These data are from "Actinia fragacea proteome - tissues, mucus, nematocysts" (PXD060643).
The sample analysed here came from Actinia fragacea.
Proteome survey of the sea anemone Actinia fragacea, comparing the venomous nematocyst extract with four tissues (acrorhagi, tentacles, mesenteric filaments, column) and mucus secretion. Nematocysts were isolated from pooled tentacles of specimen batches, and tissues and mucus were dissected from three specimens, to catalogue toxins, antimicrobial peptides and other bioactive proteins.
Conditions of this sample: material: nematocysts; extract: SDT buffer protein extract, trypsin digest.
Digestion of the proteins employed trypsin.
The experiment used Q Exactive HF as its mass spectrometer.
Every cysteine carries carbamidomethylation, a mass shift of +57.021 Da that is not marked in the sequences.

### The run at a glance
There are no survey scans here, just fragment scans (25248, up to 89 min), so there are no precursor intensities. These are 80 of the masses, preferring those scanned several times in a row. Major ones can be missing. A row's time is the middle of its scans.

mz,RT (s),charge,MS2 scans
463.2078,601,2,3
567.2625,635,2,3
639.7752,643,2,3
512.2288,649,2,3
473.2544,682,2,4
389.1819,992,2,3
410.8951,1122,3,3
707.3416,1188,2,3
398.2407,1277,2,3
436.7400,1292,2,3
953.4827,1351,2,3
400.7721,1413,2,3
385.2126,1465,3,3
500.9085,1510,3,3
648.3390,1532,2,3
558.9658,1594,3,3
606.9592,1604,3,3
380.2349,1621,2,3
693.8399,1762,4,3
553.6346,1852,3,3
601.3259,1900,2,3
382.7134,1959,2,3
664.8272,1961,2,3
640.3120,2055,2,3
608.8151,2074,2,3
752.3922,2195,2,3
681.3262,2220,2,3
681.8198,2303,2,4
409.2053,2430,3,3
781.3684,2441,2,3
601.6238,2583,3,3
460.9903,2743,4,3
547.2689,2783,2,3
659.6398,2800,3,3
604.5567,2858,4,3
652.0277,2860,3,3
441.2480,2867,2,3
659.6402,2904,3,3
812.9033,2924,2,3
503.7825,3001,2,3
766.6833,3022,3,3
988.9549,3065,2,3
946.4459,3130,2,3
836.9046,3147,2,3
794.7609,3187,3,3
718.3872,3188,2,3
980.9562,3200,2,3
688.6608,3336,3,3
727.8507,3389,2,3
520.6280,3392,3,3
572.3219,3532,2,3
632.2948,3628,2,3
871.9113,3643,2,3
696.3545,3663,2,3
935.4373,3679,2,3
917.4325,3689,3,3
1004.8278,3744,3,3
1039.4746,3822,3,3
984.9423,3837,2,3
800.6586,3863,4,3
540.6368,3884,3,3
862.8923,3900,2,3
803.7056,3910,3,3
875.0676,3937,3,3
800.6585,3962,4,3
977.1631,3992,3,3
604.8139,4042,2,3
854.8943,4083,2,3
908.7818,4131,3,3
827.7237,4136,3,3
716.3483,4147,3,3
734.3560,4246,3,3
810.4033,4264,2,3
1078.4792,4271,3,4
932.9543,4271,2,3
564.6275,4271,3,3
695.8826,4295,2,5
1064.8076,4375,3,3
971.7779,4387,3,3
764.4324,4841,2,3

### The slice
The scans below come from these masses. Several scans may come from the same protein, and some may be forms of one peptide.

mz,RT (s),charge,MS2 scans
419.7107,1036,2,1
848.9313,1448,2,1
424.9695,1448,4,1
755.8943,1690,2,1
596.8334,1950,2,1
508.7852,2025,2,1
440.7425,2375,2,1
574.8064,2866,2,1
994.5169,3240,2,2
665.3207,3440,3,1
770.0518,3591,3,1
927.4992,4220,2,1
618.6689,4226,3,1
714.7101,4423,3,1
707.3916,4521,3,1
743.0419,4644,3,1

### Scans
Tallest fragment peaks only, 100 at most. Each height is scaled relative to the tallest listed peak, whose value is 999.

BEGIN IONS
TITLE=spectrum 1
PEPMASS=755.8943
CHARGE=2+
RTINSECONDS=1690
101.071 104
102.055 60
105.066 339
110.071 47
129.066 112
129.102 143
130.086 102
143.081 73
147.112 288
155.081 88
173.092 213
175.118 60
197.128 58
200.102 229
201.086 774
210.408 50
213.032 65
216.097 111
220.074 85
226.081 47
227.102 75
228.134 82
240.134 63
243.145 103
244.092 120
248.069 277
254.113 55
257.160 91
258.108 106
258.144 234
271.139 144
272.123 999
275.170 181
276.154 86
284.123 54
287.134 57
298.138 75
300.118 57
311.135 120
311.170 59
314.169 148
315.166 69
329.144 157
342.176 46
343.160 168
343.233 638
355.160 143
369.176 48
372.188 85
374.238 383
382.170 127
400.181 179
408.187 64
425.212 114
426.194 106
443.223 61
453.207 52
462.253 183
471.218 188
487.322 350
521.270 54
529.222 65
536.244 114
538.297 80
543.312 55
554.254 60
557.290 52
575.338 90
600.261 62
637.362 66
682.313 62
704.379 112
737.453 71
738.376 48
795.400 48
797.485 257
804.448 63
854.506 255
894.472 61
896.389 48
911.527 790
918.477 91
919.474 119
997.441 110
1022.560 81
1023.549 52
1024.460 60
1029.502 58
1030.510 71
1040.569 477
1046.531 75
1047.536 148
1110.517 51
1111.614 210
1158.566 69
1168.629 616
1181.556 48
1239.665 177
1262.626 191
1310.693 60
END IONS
Best hit: AEAAGAEGGPNVIVQK, near certain
Protein: Rho GDP-dissociation inhibitor 3 (LOC116295375, A0A6P8HUR1, Actinia tenebrosa)
Fragment assignments:
m/z 101.071: immonium Q
m/z 102.055: immonium E
m/z 129.066: int(AG)
m/z 129.102: y1-H2O
m/z 130.086: y1-NH3
m/z 143.081: int(AA)
m/z 147.112: y1
m/z 155.081: int(GP)
m/z 173.092: a2
m/z 200.102: int(AAG)
m/z 201.086: b2
m/z 226.081: int(EGG-H2O)
m/z 228.134: int(VQ)
m/z 244.092: int(EGG)
m/z 254.113: b3-H2O
m/z 257.160: y2-H2O
m/z 258.108: int(GAE)
m/z 258.144: y2-NH3
m/z 271.139: int(AAGA)
m/z 272.123: b3
m/z 275.170: y2
m/z 311.170: int(PNV)
m/z 315.166: a4
m/z 329.144: int(EAAG)
m/z 343.160: b4
m/z 372.188: a5
m/z 374.238: y3
m/z 382.170: b5-H2O
m/z 400.181: b5
m/z 443.223: a6
m/z 453.207: b6-H2O
m/z 471.218: b6
m/z 487.322: y4
m/z 600.261: b7
m/z 797.485: y7
m/z 854.506: y8
m/z 911.527: y9
m/z 1022.560: y10-H2O
m/z 1023.549: y10-NH3
m/z 1024.460: b12
m/z 1040.569: y10
m/z 1111.614: y11
m/z 1168.629: y12
m/z 1239.665: y13
m/z 1310.693: y14

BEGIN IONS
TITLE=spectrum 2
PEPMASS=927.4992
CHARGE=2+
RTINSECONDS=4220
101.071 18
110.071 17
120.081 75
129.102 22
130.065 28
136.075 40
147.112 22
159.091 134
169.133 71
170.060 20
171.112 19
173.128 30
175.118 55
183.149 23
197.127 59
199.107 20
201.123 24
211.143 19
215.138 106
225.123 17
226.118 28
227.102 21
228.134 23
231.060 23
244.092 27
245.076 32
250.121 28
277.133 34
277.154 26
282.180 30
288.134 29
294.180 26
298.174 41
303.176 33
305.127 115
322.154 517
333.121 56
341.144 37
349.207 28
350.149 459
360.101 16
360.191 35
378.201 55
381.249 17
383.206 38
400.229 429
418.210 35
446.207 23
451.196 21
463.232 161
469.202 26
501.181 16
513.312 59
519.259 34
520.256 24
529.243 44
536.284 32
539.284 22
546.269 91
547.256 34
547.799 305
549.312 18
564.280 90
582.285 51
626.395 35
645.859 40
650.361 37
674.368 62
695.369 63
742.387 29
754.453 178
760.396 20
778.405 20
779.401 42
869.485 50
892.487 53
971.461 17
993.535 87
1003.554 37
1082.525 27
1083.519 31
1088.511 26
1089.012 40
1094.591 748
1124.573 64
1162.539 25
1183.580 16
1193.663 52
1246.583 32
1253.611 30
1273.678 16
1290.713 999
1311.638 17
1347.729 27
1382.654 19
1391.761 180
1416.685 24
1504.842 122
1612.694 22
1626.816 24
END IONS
Best hit: WYLTPVPQDQIIPGAR, near certain
Protein: Vacuolar protein sorting-associated protein 13A-like (LOC116294988, A0A6P8HSY8, Actinia tenebrosa)
Fragment assignments:
m/z 101.071: immonium Q
m/z 136.075: immonium Y
m/z 159.091: immonium W
m/z 169.133: int(PV-CO)
m/z 171.112: int(TP-CO)
m/z 175.118: y1
m/z 183.149: int(IP-CO)
m/z 197.127: int(PV)
m/z 199.107: int(TP)
m/z 211.143: int(IP)
m/z 215.138: int(LT)
m/z 226.118: int(PQ)
m/z 244.092: int(QD)
m/z 277.154: int(YL)
m/z 294.180: int(PVP)
m/z 298.174: int(TPV)
m/z 303.176: y3
m/z 322.154: a2
m/z 341.144: int(PQD)
m/z 350.149: b2
m/z 360.191: int(YLT-H2O)
m/z 378.201: int(YLT)
m/z 381.249: int(IIPG)
m/z 383.206: y4-NH3
m/z 400.229: y4
m/z 463.232: b3
m/z 469.202: int(PQDQ)
m/z 513.312: y5
m/z 536.284: a4
m/z 539.284: y10-NH3 2+
m/z 546.269: b4-H2O
m/z 547.799: y10 2+
m/z 564.280: b4
m/z 582.285: int(PQDQI)
m/z 626.395: y6
m/z 645.859: y12 2+
m/z 695.369: int(PQDQII)
m/z 742.387: b6-H2O
m/z 754.453: y7
m/z 760.396: b6
m/z 869.485: y8
m/z 1082.525: b9-H2O
m/z 1083.519: b9-NH3
m/z 1094.591: y10
m/z 1193.663: y11
m/z 1273.678: y12-NH3
m/z 1290.713: y12
m/z 1391.761: y13
m/z 1504.842: y14

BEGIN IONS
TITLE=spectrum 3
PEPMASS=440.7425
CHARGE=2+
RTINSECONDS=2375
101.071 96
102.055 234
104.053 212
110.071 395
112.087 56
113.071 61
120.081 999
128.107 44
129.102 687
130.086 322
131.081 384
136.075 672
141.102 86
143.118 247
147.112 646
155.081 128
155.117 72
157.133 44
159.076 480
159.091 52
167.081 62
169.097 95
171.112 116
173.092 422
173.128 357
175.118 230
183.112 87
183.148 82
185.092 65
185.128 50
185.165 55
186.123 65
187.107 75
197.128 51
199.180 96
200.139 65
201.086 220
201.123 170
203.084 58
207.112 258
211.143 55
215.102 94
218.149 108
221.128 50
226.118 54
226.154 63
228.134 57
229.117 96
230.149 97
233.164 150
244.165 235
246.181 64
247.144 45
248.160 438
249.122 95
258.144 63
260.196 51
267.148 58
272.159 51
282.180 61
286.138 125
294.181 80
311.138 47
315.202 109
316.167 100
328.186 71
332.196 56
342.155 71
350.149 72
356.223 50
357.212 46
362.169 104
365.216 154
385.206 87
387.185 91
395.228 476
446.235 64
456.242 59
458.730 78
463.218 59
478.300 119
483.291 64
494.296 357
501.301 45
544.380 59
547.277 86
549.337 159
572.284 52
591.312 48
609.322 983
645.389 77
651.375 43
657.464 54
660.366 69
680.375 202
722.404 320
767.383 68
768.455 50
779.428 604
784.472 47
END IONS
Best hit: TGIDVFTK, near certain
Protein: Vacuolar protein sorting-associated protein 13A-like (LOC116294988, A0A6P8HSY8, Actinia tenebrosa)
Fragment assignments:
m/z 120.081: immonium F
m/z 129.102: y1-H2O
m/z 130.086: y1-NH3
m/z 131.081: a2
m/z 143.118: int(GI-CO)
m/z 147.112: y1
m/z 159.076: b2
m/z 171.112: int(GI)
m/z 187.107: int(DV-CO)
m/z 201.123: int(ID-CO)
m/z 215.102: int(DV)
m/z 221.128: int(FT-CO)
m/z 229.117: int(ID)
m/z 230.149: y2-H2O
m/z 244.165: a3
m/z 247.144: int(VF)
m/z 248.160: y2
m/z 249.122: int(FT)
m/z 272.159: b3
m/z 286.138: int(GID)
m/z 328.186: int(IDV)
m/z 362.169: int(DVF)
m/z 385.206: int(GIDV)
m/z 387.185: b4
m/z 395.228: y3
m/z 463.218: int(DVFT)
m/z 494.296: y4
m/z 591.312: y5-H2O
m/z 609.322: y5
m/z 722.404: y6
m/z 779.428: y7

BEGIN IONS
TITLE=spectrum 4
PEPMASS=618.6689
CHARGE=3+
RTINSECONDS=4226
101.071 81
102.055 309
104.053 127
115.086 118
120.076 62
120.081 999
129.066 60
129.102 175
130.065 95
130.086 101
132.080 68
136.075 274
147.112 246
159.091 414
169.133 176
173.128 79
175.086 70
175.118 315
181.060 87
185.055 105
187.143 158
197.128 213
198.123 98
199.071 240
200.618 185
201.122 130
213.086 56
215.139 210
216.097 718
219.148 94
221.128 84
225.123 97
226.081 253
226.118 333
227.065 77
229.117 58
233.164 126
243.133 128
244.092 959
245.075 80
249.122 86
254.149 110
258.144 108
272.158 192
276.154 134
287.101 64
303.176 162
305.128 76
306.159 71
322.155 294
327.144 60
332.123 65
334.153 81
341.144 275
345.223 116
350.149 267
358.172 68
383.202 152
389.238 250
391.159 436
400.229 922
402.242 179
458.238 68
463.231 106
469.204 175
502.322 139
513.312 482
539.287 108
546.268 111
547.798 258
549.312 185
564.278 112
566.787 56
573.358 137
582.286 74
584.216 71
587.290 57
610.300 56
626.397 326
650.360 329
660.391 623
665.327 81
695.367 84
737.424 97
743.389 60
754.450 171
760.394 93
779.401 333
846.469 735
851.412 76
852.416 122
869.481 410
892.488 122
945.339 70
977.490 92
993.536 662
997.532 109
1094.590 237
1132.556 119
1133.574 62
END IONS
Same neutral mass as scan 2, at another charge and at about the same time. Shared peaks include scan 2's y3, y4, y5, y6, y7, y8, y10 and y10 2+.
Best hit: WYLTPVPQDQIIPGAR, near certain
Protein: Vacuolar protein sorting-associated protein 13A-like (LOC116294988, A0A6P8HSY8, Actinia tenebrosa)
Fragment assignments:
m/z 101.071: immonium Q
m/z 136.075: immonium Y
m/z 159.091: immonium W
m/z 175.118: y1
m/z 200.618: y4 2+
m/z 226.118: int(PGA)
m/z 303.176: y3
m/z 322.155: a2
m/z 341.144: int(PQD)
m/z 350.149: b2
m/z 383.202: y4-NH3
m/z 400.229: y4
m/z 463.231: b3
m/z 469.204: int(PQDQ)
m/z 513.312: y5
m/z 539.287: y10-NH3 2+
m/z 546.268: b4-H2O
m/z 547.798: y10 2+
m/z 564.278: b4
m/z 582.286: int(PQDQI)
m/z 626.397: y6
m/z 695.367: int(PQDQII)
m/z 737.424: y7-NH3
m/z 754.450: y7
m/z 760.394: b6
m/z 869.481: y8
m/z 997.532: y9
m/z 1094.590: y10

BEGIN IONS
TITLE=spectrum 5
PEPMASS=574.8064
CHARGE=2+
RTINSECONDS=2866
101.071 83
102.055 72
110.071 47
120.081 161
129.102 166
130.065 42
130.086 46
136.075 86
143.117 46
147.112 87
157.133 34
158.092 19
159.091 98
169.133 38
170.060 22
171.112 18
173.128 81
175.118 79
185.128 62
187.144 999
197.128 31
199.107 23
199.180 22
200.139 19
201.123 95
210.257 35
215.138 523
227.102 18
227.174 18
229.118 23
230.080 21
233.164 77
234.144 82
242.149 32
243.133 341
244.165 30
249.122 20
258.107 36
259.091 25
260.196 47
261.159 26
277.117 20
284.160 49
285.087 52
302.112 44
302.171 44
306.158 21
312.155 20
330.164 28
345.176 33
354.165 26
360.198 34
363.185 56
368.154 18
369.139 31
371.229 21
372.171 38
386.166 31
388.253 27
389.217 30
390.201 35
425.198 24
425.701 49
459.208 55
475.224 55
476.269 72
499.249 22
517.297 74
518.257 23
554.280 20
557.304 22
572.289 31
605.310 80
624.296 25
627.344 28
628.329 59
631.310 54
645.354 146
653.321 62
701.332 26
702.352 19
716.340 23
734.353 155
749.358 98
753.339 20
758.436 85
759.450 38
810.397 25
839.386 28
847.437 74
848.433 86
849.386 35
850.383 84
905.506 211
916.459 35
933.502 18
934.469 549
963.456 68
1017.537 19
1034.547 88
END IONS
Best hit: TLSLEELESK, near certain
Protein: Vacuolar protein sorting-associated protein 13A-like (LOC116294988, A0A6P8HSY8, Actinia tenebrosa)
Fragment assignments:
m/z 102.055: immonium E
m/z 129.102: y1-H2O
m/z 130.086: y1-NH3
m/z 147.112: y1
m/z 173.128: int(LS-CO)
m/z 187.144: a2
m/z 197.128: b2-H2O
m/z 201.123: int(LS)
m/z 215.138: b2
m/z 234.144: y2
m/z 243.133: int(LE)
m/z 259.091: int(EE)
m/z 284.160: b3-H2O
m/z 302.171: b3
m/z 312.155: int(SLE-H2O)
m/z 330.164: int(SLE)
m/z 345.176: y3-H2O
m/z 363.185: y3
m/z 459.208: int(SLEE)
m/z 476.269: y4
m/z 605.310: y5
m/z 716.340: y6-H2O
m/z 734.353: y6
m/z 847.437: y7
m/z 916.459: y8-H2O
m/z 934.469: y8

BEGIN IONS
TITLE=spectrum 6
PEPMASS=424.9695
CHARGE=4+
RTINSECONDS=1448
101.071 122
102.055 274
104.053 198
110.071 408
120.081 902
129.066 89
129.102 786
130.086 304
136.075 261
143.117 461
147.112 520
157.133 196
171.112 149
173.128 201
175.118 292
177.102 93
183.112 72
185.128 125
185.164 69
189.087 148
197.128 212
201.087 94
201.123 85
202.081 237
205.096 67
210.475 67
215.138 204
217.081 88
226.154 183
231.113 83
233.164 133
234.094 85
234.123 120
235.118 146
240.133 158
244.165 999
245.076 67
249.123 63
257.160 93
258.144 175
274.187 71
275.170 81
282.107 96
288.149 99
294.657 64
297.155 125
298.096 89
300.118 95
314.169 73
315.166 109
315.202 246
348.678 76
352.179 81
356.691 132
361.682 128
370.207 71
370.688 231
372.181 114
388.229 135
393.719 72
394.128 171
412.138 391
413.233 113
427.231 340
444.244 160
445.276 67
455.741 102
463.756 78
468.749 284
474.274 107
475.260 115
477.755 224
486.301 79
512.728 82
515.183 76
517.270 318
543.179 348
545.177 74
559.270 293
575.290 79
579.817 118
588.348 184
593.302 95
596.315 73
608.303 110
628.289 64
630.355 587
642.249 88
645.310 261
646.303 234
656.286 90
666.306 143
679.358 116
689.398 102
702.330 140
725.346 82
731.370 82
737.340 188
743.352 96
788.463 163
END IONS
Best hit: KEPHTFLTPSDEAPK, near certain
Protein: Rho GDP-dissociation inhibitor 3 (LOC116295375, A0A6P8HUR1, Actinia tenebrosa)
Fragment assignments:
m/z 102.055: immonium E
m/z 110.071: immonium H
m/z 120.081: immonium F
m/z 129.102: y1-H2O
m/z 130.086: y1-NH3
m/z 147.112: y1
m/z 226.154: y2-H2O
m/z 240.133: b2-H2O
m/z 244.165: y2
m/z 258.144: b2
m/z 282.107: int(PSD-H2O)
m/z 288.149: b5-H2O 2+
m/z 297.155: b5 2+
m/z 300.118: int(PSD)
m/z 315.202: y3
m/z 361.682: b6-H2O 2+
m/z 370.688: b6 2+
m/z 372.181: y7 2+
m/z 427.231: b7 2+
m/z 444.244: y4
m/z 468.749: b8-H2O 2+
m/z 477.755: b8 2+
m/z 517.270: b9-H2O 2+
m/z 559.270: y5
m/z 575.290: b5-H2O
m/z 593.302: b5
m/z 596.315: int(PHTFL)
m/z 628.289: y6-H2O
m/z 646.303: y6
m/z 725.346: y7-H2O
m/z 743.352: y7

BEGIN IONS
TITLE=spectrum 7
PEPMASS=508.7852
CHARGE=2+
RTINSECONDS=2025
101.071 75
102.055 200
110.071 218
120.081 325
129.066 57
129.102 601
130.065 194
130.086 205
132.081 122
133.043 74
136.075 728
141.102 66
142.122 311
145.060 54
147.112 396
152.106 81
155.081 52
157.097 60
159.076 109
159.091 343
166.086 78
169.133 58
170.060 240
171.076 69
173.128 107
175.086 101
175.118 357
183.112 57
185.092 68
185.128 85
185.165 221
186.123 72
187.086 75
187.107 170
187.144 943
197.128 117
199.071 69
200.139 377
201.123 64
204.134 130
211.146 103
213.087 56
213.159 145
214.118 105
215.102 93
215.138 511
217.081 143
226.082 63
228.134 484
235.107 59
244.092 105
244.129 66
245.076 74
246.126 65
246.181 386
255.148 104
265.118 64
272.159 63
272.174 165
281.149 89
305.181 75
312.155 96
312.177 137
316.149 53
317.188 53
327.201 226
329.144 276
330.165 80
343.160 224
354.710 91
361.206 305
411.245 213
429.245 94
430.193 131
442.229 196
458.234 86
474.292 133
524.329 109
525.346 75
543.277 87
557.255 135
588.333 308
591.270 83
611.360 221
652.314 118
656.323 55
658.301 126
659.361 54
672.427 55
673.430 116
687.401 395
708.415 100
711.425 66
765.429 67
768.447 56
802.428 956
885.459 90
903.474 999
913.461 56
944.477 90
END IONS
Best hit: ITDVNIDVK, near certain
Protein: Vacuolar protein sorting-associated protein 13A-like (LOC116294988, A0A6P8HSY8, Actinia tenebrosa)
Fragment assignments:
m/z 129.102: y1-H2O
m/z 130.086: y1-NH3
m/z 147.112: y1
m/z 187.144: a2
m/z 197.128: b2-H2O
m/z 215.138: b2
m/z 246.181: y2
m/z 312.155: b3-H2O
m/z 316.149: int(TDV)
m/z 327.201: int(VNI)
m/z 329.144: int(DVN)
m/z 330.165: b3
m/z 343.160: int(NID)
m/z 361.206: y3
m/z 430.193: int(TDVN)
m/z 442.229: int(DVNI)
m/z 474.292: y4
m/z 543.277: b5
m/z 588.333: y5
m/z 687.401: y6
m/z 802.428: y7
m/z 885.459: y8-H2O
m/z 903.474: y8

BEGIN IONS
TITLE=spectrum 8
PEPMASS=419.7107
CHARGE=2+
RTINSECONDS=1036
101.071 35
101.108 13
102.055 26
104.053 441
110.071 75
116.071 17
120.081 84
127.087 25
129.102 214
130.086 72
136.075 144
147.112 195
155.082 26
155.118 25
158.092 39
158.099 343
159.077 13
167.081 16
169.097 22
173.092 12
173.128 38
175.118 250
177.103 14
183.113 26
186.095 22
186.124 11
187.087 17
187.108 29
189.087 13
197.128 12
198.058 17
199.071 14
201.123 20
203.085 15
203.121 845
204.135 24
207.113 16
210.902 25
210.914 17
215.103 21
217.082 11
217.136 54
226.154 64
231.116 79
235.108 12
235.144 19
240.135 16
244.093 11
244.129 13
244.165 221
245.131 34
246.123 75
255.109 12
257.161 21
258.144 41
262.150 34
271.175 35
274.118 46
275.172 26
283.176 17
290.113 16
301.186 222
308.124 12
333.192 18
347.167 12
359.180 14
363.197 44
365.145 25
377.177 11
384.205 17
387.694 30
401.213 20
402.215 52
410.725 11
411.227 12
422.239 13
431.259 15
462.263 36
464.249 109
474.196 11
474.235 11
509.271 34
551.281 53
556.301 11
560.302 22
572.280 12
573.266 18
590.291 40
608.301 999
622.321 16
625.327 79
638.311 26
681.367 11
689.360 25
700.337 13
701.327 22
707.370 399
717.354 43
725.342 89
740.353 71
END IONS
Best hit: MVGSYGPK, near certain
Protein: Rho GDP-dissociation inhibitor 3 (LOC116295375, A0A6P8HUR1, Actinia tenebrosa)
Fragment assignments:
m/z 101.108: immonium K
m/z 104.053: immonium M
m/z 127.087: int(GP-CO)
m/z 129.102: y1-H2O
m/z 130.086: y1-NH3
m/z 136.075: immonium Y
m/z 147.112: y1
m/z 155.082: int(GP)
m/z 203.121: a2
m/z 226.154: y2-H2O
m/z 231.116: b2
m/z 244.129: int(VGS)
m/z 244.165: y2
m/z 283.176: y3-H2O
m/z 290.113: int(GSY-H2O)
m/z 301.186: y3
m/z 308.124: int(GSY)
m/z 365.145: int(GSYG)
m/z 464.249: y4
m/z 551.281: y5
m/z 590.291: y6-H2O
m/z 608.301: y6
m/z 689.360: y7-H2O
m/z 707.370: y7

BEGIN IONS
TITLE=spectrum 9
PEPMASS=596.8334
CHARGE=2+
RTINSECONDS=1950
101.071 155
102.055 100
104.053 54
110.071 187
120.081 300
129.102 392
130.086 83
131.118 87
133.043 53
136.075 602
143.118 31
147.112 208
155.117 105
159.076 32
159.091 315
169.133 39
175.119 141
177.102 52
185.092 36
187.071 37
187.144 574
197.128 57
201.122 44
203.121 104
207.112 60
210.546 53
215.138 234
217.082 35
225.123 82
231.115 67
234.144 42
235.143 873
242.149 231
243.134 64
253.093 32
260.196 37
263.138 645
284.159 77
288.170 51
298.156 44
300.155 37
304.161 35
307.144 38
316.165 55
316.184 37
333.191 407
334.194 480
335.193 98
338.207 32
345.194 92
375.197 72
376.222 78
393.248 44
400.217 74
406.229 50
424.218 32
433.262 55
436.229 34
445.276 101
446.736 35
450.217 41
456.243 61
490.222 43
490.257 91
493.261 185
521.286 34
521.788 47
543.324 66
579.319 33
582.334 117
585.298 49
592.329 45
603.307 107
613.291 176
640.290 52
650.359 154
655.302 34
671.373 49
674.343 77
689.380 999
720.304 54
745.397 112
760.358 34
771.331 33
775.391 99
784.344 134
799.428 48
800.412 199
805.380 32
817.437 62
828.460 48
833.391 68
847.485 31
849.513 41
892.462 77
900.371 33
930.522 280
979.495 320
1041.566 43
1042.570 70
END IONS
Best hit: YVLQPVSATSK, near certain
Protein: Vacuolar protein sorting-associated protein 13A-like (LOC116294988, A0A6P8HSY8, Actinia tenebrosa)
Fragment assignments:
m/z 101.071: immonium Q
m/z 129.102: y1-H2O
m/z 130.086: y1-NH3
m/z 136.075: immonium Y
m/z 147.112: y1
m/z 234.144: y2
m/z 235.143: a2
m/z 263.138: b2
m/z 284.159: int(PVS)
m/z 335.193: y3
m/z 345.194: y7 2+
m/z 376.222: b3
m/z 400.217: y8-H2O 2+
m/z 406.229: y4
m/z 456.243: int(PVSAT)
m/z 493.261: y5
m/z 592.329: y6
m/z 671.373: y7-H2O
m/z 689.380: y7
m/z 799.428: y8-H2O
m/z 800.412: y8-NH3
m/z 817.437: y8
m/z 930.522: y9

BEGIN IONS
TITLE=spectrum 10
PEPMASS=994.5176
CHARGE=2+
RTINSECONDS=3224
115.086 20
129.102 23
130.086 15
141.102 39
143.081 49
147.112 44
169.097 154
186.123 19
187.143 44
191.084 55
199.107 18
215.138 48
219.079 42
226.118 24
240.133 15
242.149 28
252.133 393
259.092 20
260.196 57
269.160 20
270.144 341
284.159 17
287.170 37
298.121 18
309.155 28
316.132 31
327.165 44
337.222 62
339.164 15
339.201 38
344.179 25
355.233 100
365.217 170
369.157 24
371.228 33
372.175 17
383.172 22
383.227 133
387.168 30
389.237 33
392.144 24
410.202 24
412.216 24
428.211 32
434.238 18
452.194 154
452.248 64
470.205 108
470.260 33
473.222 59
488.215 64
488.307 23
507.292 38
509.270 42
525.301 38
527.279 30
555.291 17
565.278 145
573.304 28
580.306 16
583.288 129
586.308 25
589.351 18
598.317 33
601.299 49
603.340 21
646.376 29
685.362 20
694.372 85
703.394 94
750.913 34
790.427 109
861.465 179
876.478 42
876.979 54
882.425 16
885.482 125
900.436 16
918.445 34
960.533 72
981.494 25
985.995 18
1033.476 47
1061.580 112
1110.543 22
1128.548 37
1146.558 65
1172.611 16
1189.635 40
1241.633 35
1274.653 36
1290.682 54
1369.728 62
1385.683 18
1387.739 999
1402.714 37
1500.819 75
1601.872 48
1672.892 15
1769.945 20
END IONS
Best hit: TLEEIQKLDAEDESLVR, very likely
Protein: Rho GDP-dissociation inhibitor 3 (LOC116295375, A0A6P8HUR1, Actinia tenebrosa)
Fragment assignments:
m/z 187.143: a2
m/z 215.138: b2
m/z 344.179: b3
m/z 473.222: b4
m/z 527.279: b9-NH3 2+
m/z 565.278: y10-NH3 2+
m/z 586.308: b5
m/z 603.340: y5
m/z 900.436: y8-H2O
m/z 918.445: y8
m/z 985.995: parent-NH3 2+
m/z 1033.476: y9
m/z 1128.548: y10-H2O
m/z 1146.558: y10
m/z 1274.653: y11
m/z 1385.683: b12
m/z 1402.714: y12

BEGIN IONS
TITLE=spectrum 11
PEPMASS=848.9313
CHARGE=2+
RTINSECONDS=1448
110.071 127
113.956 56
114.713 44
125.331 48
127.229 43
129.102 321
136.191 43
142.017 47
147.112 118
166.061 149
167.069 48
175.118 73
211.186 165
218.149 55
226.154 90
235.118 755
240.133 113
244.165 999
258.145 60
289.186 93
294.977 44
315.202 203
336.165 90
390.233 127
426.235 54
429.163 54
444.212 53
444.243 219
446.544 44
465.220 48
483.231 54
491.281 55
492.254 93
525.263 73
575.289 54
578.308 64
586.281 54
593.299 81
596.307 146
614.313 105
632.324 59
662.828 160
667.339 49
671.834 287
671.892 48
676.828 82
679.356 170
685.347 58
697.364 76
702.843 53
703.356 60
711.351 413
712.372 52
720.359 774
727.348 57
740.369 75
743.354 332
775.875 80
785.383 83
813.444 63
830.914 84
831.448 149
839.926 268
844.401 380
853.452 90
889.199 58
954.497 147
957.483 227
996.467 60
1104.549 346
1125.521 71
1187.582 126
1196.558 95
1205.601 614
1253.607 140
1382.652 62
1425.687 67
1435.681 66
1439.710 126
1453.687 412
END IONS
The same neutral mass as scan 6, in a different charge state and at about the same time. The peaks in common include that scan's b2, b5, y1, y2, y3, y4 and y7.
Best hit: KEPHTFLTPSDEAPK, near certain
Protein: Rho GDP-dissociation inhibitor 3 (LOC116295375, A0A6P8HUR1, Actinia tenebrosa)
Fragment assignments:
m/z 110.071: immonium H
m/z 129.102: y1-H2O
m/z 147.112: y1
m/z 226.154: y2-H2O
m/z 235.118: int(PH)
m/z 240.133: b2-H2O
m/z 244.165: y2
m/z 258.145: b2
m/z 315.202: y3
m/z 336.165: int(PHT)
m/z 426.235: y4-H2O
m/z 429.163: int(PSDE)
m/z 444.243: y4
m/z 483.231: int(PHTF)
m/z 492.254: b4
m/z 575.289: b5-H2O
m/z 593.299: b5
m/z 662.828: y12-H2O 2+
m/z 671.834: y12 2+
m/z 697.364: int(PHTFLT)
m/z 711.351: y13-H2O 2+
m/z 712.372: a6
m/z 720.359: y13 2+
m/z 727.348: b13 2+
m/z 740.369: b6
m/z 743.354: y7
m/z 775.875: b14 2+
m/z 839.926: parent-H2O 2+
m/z 844.401: y8
m/z 853.452: b7
m/z 954.497: b8
m/z 957.483: y9
m/z 1104.549: y10
m/z 1187.582: y11-H2O
m/z 1205.601: y11
m/z 1253.607: b11
m/z 1382.652: b12
m/z 1425.687: a13
m/z 1435.681: b13-H2O
m/z 1439.710: y13
m/z 1453.687: b13

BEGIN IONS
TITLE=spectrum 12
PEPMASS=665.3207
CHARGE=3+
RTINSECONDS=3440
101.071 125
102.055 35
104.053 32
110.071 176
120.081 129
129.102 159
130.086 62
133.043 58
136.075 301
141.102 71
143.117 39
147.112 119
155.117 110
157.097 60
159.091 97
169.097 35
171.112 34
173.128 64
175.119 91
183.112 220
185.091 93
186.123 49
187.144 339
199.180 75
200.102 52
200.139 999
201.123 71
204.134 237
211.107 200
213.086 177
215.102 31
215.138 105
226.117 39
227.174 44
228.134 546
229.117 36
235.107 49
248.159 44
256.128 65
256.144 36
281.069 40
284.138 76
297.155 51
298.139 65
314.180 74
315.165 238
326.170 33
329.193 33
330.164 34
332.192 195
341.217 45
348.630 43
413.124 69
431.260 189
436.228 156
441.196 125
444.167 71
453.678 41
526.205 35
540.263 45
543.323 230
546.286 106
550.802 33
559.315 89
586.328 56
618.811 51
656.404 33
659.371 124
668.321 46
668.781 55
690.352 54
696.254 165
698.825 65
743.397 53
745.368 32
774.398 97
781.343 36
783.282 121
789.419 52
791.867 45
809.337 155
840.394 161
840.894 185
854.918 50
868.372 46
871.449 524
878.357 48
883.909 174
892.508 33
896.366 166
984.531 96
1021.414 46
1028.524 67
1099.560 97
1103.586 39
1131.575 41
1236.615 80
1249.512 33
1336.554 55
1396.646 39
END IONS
Best hit: NLSPWCHDIPDIDVQGK, near certain
Protein: Vacuolar protein sorting-associated protein 13A-like (LOC116294988, A0A6P8HSY8, Actinia tenebrosa)
Fragment assignments:
m/z 101.071: immonium Q
m/z 110.071: immonium H
m/z 129.102: y1-H2O
m/z 130.086: y1-NH3
m/z 133.043: immonium C(cam)
m/z 147.112: y1
m/z 157.097: int(SP-CO)
m/z 159.091: immonium W
m/z 173.128: int(LS-CO)
m/z 183.112: int(LS-H2O)
m/z 185.091: int(SP)
m/z 186.123: y2-H2O
m/z 200.139: a2
m/z 201.123: int(LS)
m/z 204.134: y2
m/z 211.107: b2-NH3
m/z 213.086: int(PD)
m/z 215.102: int(DV)
m/z 228.134: b2
m/z 229.117: int(DI)
m/z 256.144: int(PW-CO)
m/z 284.138: int(PW)
m/z 297.155: b3-H2O
m/z 298.139: b3-NH3
m/z 314.180: y3-H2O
m/z 315.165: b3
m/z 326.170: int(DIP)
m/z 332.192: y3
m/z 413.124: int(CHD)
m/z 431.260: y4
m/z 436.228: y8 2+
m/z 441.196: int(DIPD)
m/z 444.167: int(PWC)
m/z 526.205: int(CHDI)
m/z 540.263: int(PDIDV)
m/z 546.286: y5
m/z 618.811: y11 2+
m/z 659.371: y6
m/z 668.321: int(PDIDVQ)
m/z 696.254: int(PWCHD)
m/z 698.825: y12 2+
m/z 774.398: y7
m/z 791.867: y13 2+
m/z 809.337: int(PWCHDI)
m/z 840.394: y14 2+
m/z 840.894: y14 2+ isotope
m/z 871.449: y8
m/z 878.357: b7-NH3
m/z 883.909: y15 2+
m/z 984.531: y9
m/z 1099.560: y10
m/z 1236.615: y11
m/z 1396.646: y12

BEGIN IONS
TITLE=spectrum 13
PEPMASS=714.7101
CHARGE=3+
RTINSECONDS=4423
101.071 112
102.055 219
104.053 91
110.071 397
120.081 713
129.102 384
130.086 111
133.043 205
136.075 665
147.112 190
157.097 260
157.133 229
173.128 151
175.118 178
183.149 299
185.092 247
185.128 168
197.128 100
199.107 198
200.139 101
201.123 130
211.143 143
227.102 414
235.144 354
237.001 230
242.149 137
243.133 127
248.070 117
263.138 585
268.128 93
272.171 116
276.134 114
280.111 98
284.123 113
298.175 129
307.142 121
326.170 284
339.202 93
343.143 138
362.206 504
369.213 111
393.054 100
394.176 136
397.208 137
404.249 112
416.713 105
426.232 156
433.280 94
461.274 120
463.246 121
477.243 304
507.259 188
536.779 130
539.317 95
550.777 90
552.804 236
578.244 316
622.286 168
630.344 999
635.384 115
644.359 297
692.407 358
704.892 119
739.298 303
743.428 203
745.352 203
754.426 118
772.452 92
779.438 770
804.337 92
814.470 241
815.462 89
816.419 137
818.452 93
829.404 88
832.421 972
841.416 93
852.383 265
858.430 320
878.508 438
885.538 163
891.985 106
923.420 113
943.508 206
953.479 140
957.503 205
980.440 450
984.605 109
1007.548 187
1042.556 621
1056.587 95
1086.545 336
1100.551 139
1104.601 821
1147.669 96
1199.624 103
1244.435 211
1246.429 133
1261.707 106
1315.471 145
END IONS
Best hit: SPLQIYNHFPIPLDLSCK, near certain
Protein: Vacuolar protein sorting-associated protein 13A-like (LOC116294988, A0A6P8HSY8, Actinia tenebrosa)
Fragment assignments:
m/z 101.071: immonium Q
m/z 110.071: immonium H
m/z 120.081: immonium F
m/z 129.102: y1-H2O
m/z 130.086: y1-NH3
m/z 133.043: immonium C(cam)
m/z 136.075: immonium Y
m/z 147.112: y1
m/z 157.097: a2
m/z 185.092: b2
m/z 298.175: b3
m/z 307.142: y2
m/z 326.170: int(PLD)
m/z 339.202: int(PLQ)
m/z 394.176: y3
m/z 416.713: y7 2+
m/z 426.232: b4
m/z 477.243: b8 2+
m/z 507.259: y4
m/z 539.317: b5
m/z 550.777: b9 2+
m/z 622.286: y5
m/z 816.419: b7
m/z 832.421: y7
m/z 953.479: b8
m/z 1042.556: y9
m/z 1100.551: b9

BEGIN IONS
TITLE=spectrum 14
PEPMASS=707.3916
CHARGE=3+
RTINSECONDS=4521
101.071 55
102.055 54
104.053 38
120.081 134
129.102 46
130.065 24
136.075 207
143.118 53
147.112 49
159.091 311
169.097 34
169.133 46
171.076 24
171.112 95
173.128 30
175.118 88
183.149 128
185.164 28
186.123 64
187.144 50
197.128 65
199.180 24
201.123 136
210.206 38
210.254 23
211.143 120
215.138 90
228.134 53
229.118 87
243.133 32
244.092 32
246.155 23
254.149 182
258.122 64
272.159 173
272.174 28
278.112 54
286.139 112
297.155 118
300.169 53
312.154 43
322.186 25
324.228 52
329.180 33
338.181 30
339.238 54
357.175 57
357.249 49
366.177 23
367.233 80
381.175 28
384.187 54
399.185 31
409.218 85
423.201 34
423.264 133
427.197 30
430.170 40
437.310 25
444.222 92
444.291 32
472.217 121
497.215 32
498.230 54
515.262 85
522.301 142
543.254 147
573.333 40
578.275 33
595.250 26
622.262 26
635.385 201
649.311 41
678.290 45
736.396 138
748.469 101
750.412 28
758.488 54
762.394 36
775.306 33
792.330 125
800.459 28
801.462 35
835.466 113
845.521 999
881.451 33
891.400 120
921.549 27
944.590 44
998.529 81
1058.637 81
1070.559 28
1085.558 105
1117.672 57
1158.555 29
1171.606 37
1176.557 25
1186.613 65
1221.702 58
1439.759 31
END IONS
Best hit: VATIPAQSMYNVPLILAYR, near certain
Protein: Vacuolar protein sorting-associated protein 13A-like (LOC116294988, A0A6P8HSY8, Actinia tenebrosa)
Fragment assignments:
m/z 101.071: immonium Q
m/z 104.053: immonium M
m/z 136.075: immonium Y
m/z 143.118: a2
m/z 171.112: b2
m/z 175.118: y1
m/z 254.149: b3-H2O
m/z 272.159: b3
m/z 297.155: int(PAQ)
m/z 324.228: int(PLI)
m/z 338.181: y2
m/z 367.233: b4-H2O
m/z 384.187: int(PAQS)
m/z 409.218: y3
m/z 423.264: y7 2+
m/z 437.310: int(PLIL)
m/z 522.301: y4
m/z 635.385: y5
m/z 678.290: int(PAQSMY)
m/z 748.469: y6
m/z 750.412: b8-H2O
m/z 845.521: y7
m/z 881.451: b9-H2O
m/z 944.590: y8
m/z 1058.637: y9
m/z 1158.555: b11-H2O
m/z 1176.557: b11
m/z 1221.702: y10
m/z 1439.759: y12

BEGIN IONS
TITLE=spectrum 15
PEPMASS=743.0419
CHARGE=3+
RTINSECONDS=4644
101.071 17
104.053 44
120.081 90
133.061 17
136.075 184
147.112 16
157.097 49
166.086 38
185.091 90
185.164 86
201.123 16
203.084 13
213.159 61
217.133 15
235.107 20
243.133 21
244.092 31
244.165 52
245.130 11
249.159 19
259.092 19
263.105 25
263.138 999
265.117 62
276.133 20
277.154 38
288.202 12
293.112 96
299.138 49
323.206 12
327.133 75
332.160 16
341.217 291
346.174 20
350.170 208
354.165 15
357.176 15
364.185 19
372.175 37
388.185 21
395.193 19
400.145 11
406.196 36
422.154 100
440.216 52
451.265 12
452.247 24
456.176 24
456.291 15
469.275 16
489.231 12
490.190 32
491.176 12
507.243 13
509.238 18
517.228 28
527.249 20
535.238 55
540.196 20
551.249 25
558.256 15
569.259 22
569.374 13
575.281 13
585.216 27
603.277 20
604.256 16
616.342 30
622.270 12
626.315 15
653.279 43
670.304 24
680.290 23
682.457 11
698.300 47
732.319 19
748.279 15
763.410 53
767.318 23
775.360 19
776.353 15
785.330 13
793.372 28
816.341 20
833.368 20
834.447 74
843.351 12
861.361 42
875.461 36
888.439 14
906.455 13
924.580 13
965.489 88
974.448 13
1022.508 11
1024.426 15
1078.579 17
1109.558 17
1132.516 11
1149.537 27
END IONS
Best hit: IVYDSNTIDQIMAFFQPPK, near certain
Protein: Vacuolar protein sorting-associated protein 13A-like (LOC116294988, A0A6P8HSY8, Actinia tenebrosa)
Fragment assignments:
m/z 101.071: immonium Q
m/z 104.053: immonium M
m/z 120.081: immonium F
m/z 136.075: immonium Y
m/z 147.112: y1
m/z 185.164: a2
m/z 213.159: b2
m/z 244.165: y2
m/z 323.206: y3-H2O
m/z 341.217: y3
m/z 357.176: int(IDQ)
m/z 451.265: y4-H2O
m/z 452.247: y4-NH3
m/z 469.275: y4
m/z 616.342: y5
m/z 763.410: y6
m/z 775.360: b7-H2O
m/z 793.372: b7
m/z 834.447: y7
m/z 888.439: b8-H2O
m/z 906.455: b8
m/z 965.489: y8
m/z 1078.579: y9
m/z 1132.516: b10-NH3
m/z 1149.537: b10

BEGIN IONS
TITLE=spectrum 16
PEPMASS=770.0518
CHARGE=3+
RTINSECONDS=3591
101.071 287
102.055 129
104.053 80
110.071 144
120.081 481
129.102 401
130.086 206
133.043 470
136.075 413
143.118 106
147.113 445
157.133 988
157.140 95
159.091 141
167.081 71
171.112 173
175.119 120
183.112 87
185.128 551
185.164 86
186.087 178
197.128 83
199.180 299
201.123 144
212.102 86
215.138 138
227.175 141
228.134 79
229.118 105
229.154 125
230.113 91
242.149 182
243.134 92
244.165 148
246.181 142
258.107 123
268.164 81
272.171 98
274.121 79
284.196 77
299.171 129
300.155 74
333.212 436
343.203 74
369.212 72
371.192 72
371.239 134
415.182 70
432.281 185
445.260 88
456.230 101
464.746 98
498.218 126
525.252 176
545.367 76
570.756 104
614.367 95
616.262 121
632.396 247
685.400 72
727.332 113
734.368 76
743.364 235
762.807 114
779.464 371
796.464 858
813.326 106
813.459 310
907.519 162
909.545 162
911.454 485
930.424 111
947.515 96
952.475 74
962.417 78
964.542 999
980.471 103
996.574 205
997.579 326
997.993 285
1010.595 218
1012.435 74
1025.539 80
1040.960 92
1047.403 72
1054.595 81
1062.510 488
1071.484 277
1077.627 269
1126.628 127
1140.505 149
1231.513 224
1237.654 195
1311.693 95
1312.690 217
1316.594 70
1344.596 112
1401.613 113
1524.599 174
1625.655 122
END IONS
Best hit: ALEGTRDPACCLGQFSLVSVK, near certain
Protein: Vacuolar protein sorting-associated protein 13A-like (LOC116294988, A0A6P8HSY8, Actinia tenebrosa)
Fragment assignments:
m/z 101.071: immonium Q
m/z 102.055: immonium E
m/z 120.081: immonium F
m/z 129.102: y1-H2O
m/z 130.086: y1-NH3
m/z 133.043: immonium C(cam)
m/z 143.118: int(LG-CO)
m/z 147.113: y1
m/z 157.133: a2
m/z 171.112: int(LG)
m/z 183.112: int(SL-H2O)
m/z 185.128: b2
m/z 186.087: int(GQ)
m/z 201.123: int(SL)
m/z 215.138: int(LE-CO)
m/z 229.154: y2-NH3
m/z 243.134: int(LE)
m/z 246.181: y2
m/z 274.121: int(CL)
m/z 299.171: int(LGQ)
m/z 300.155: int(LEG)
m/z 333.212: y3
m/z 371.192: b4
m/z 432.281: y4
m/z 445.260: y8-H2O 2+
m/z 456.230: b9 2+
m/z 545.367: y5
m/z 616.262: b11 2+
m/z 632.396: y6
m/z 743.364: b7
m/z 779.464: y7
m/z 907.519: y8
m/z 911.454: b9
m/z 930.424: b17-NH3 2+
m/z 947.515: y9-NH3
m/z 964.542: y9
m/z 997.993: y18 2+
m/z 1062.510: y19 2+
m/z 1071.484: b10
m/z 1077.627: y10
m/z 1231.513: b11
m/z 1237.654: y11
m/z 1344.596: b12
m/z 1401.613: b13

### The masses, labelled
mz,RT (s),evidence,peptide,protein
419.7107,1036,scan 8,MVGSYGPK,Rho GDP-dissociation inhibitor 3 (A0A6P8HUR1)
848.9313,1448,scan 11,KEPHTFLTPSDEAPK,Rho GDP-dissociation inhibitor 3 (A0A6P8HUR1)
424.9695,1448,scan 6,KEPHTFLTPSDEAPK,Rho GDP-dissociation inhibitor 3 (A0A6P8HUR1)
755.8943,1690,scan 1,AEAAGAEGGPNVIVQK,Rho GDP-dissociation inhibitor 3 (A0A6P8HUR1)
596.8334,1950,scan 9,YVLQPVSATSK,Vacuolar protein sorting-associated protein 13A-like (A0A6P8HSY8)
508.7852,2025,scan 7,ITDVNIDVK,Vacuolar protein sorting-associated protein 13A-like (A0A6P8HSY8)
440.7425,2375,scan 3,TGIDVFTK,Vacuolar protein sorting-associated protein 13A-like (A0A6P8HSY8)
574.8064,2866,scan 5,TLSLEELESK,Vacuolar protein sorting-associated protein 13A-like (A0A6P8HSY8)
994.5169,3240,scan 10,TLEEIQKLDAEDESLVR,Rho GDP-dissociation inhibitor 3 (A0A6P8HUR1)
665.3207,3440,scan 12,NLSPWCHDIPDIDVQGK,Vacuolar protein sorting-associated protein 13A-like (A0A6P8HSY8)
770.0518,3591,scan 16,ALEGTRDPACCLGQFSLVSVK,Vacuolar protein sorting-associated protein 13A-like (A0A6P8HSY8)
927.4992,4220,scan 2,WYLTPVPQDQIIPGAR,Vacuolar protein sorting-associated protein 13A-like (A0A6P8HSY8)
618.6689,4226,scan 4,WYLTPVPQDQIIPGAR,Vacuolar protein sorting-associated protein 13A-like (A0A6P8HSY8)
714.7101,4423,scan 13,SPLQIYNHFPIPLDLSCK,Vacuolar protein sorting-associated protein 13A-like (A0A6P8HSY8)
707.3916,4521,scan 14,VATIPAQSMYNVPLILAYR,Vacuolar protein sorting-associated protein 13A-like (A0A6P8HSY8)
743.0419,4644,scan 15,IVYDSNTIDQIMAFFQPPK,Vacuolar protein sorting-associated protein 13A-like (A0A6P8HSY8)

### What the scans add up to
- Scans 1, 6, 8, 10 and 11: 4 peptides of Rho GDP-dissociation inhibitor 3 (LOC116295375, A0A6P8HUR1, Actinia tenebrosa). These scans cover residues 30-46, 55-70 and 140-162 of its 198 residues.
- Scans 2, 3, 4, 5, 7, 9, 12, 13, 14, 15 and 16: 10 peptides of Vacuolar protein sorting-associated protein 13A-like (LOC116294988, A0A6P8HSY8, Actinia tenebrosa). These scans cover residues 261-271, 608-626, 661-669, 726-735, 1341-1357, 1448-1468, 1742-1757, 2281-2288, 2433-2450 and 2458-2476 of its 3641 residues.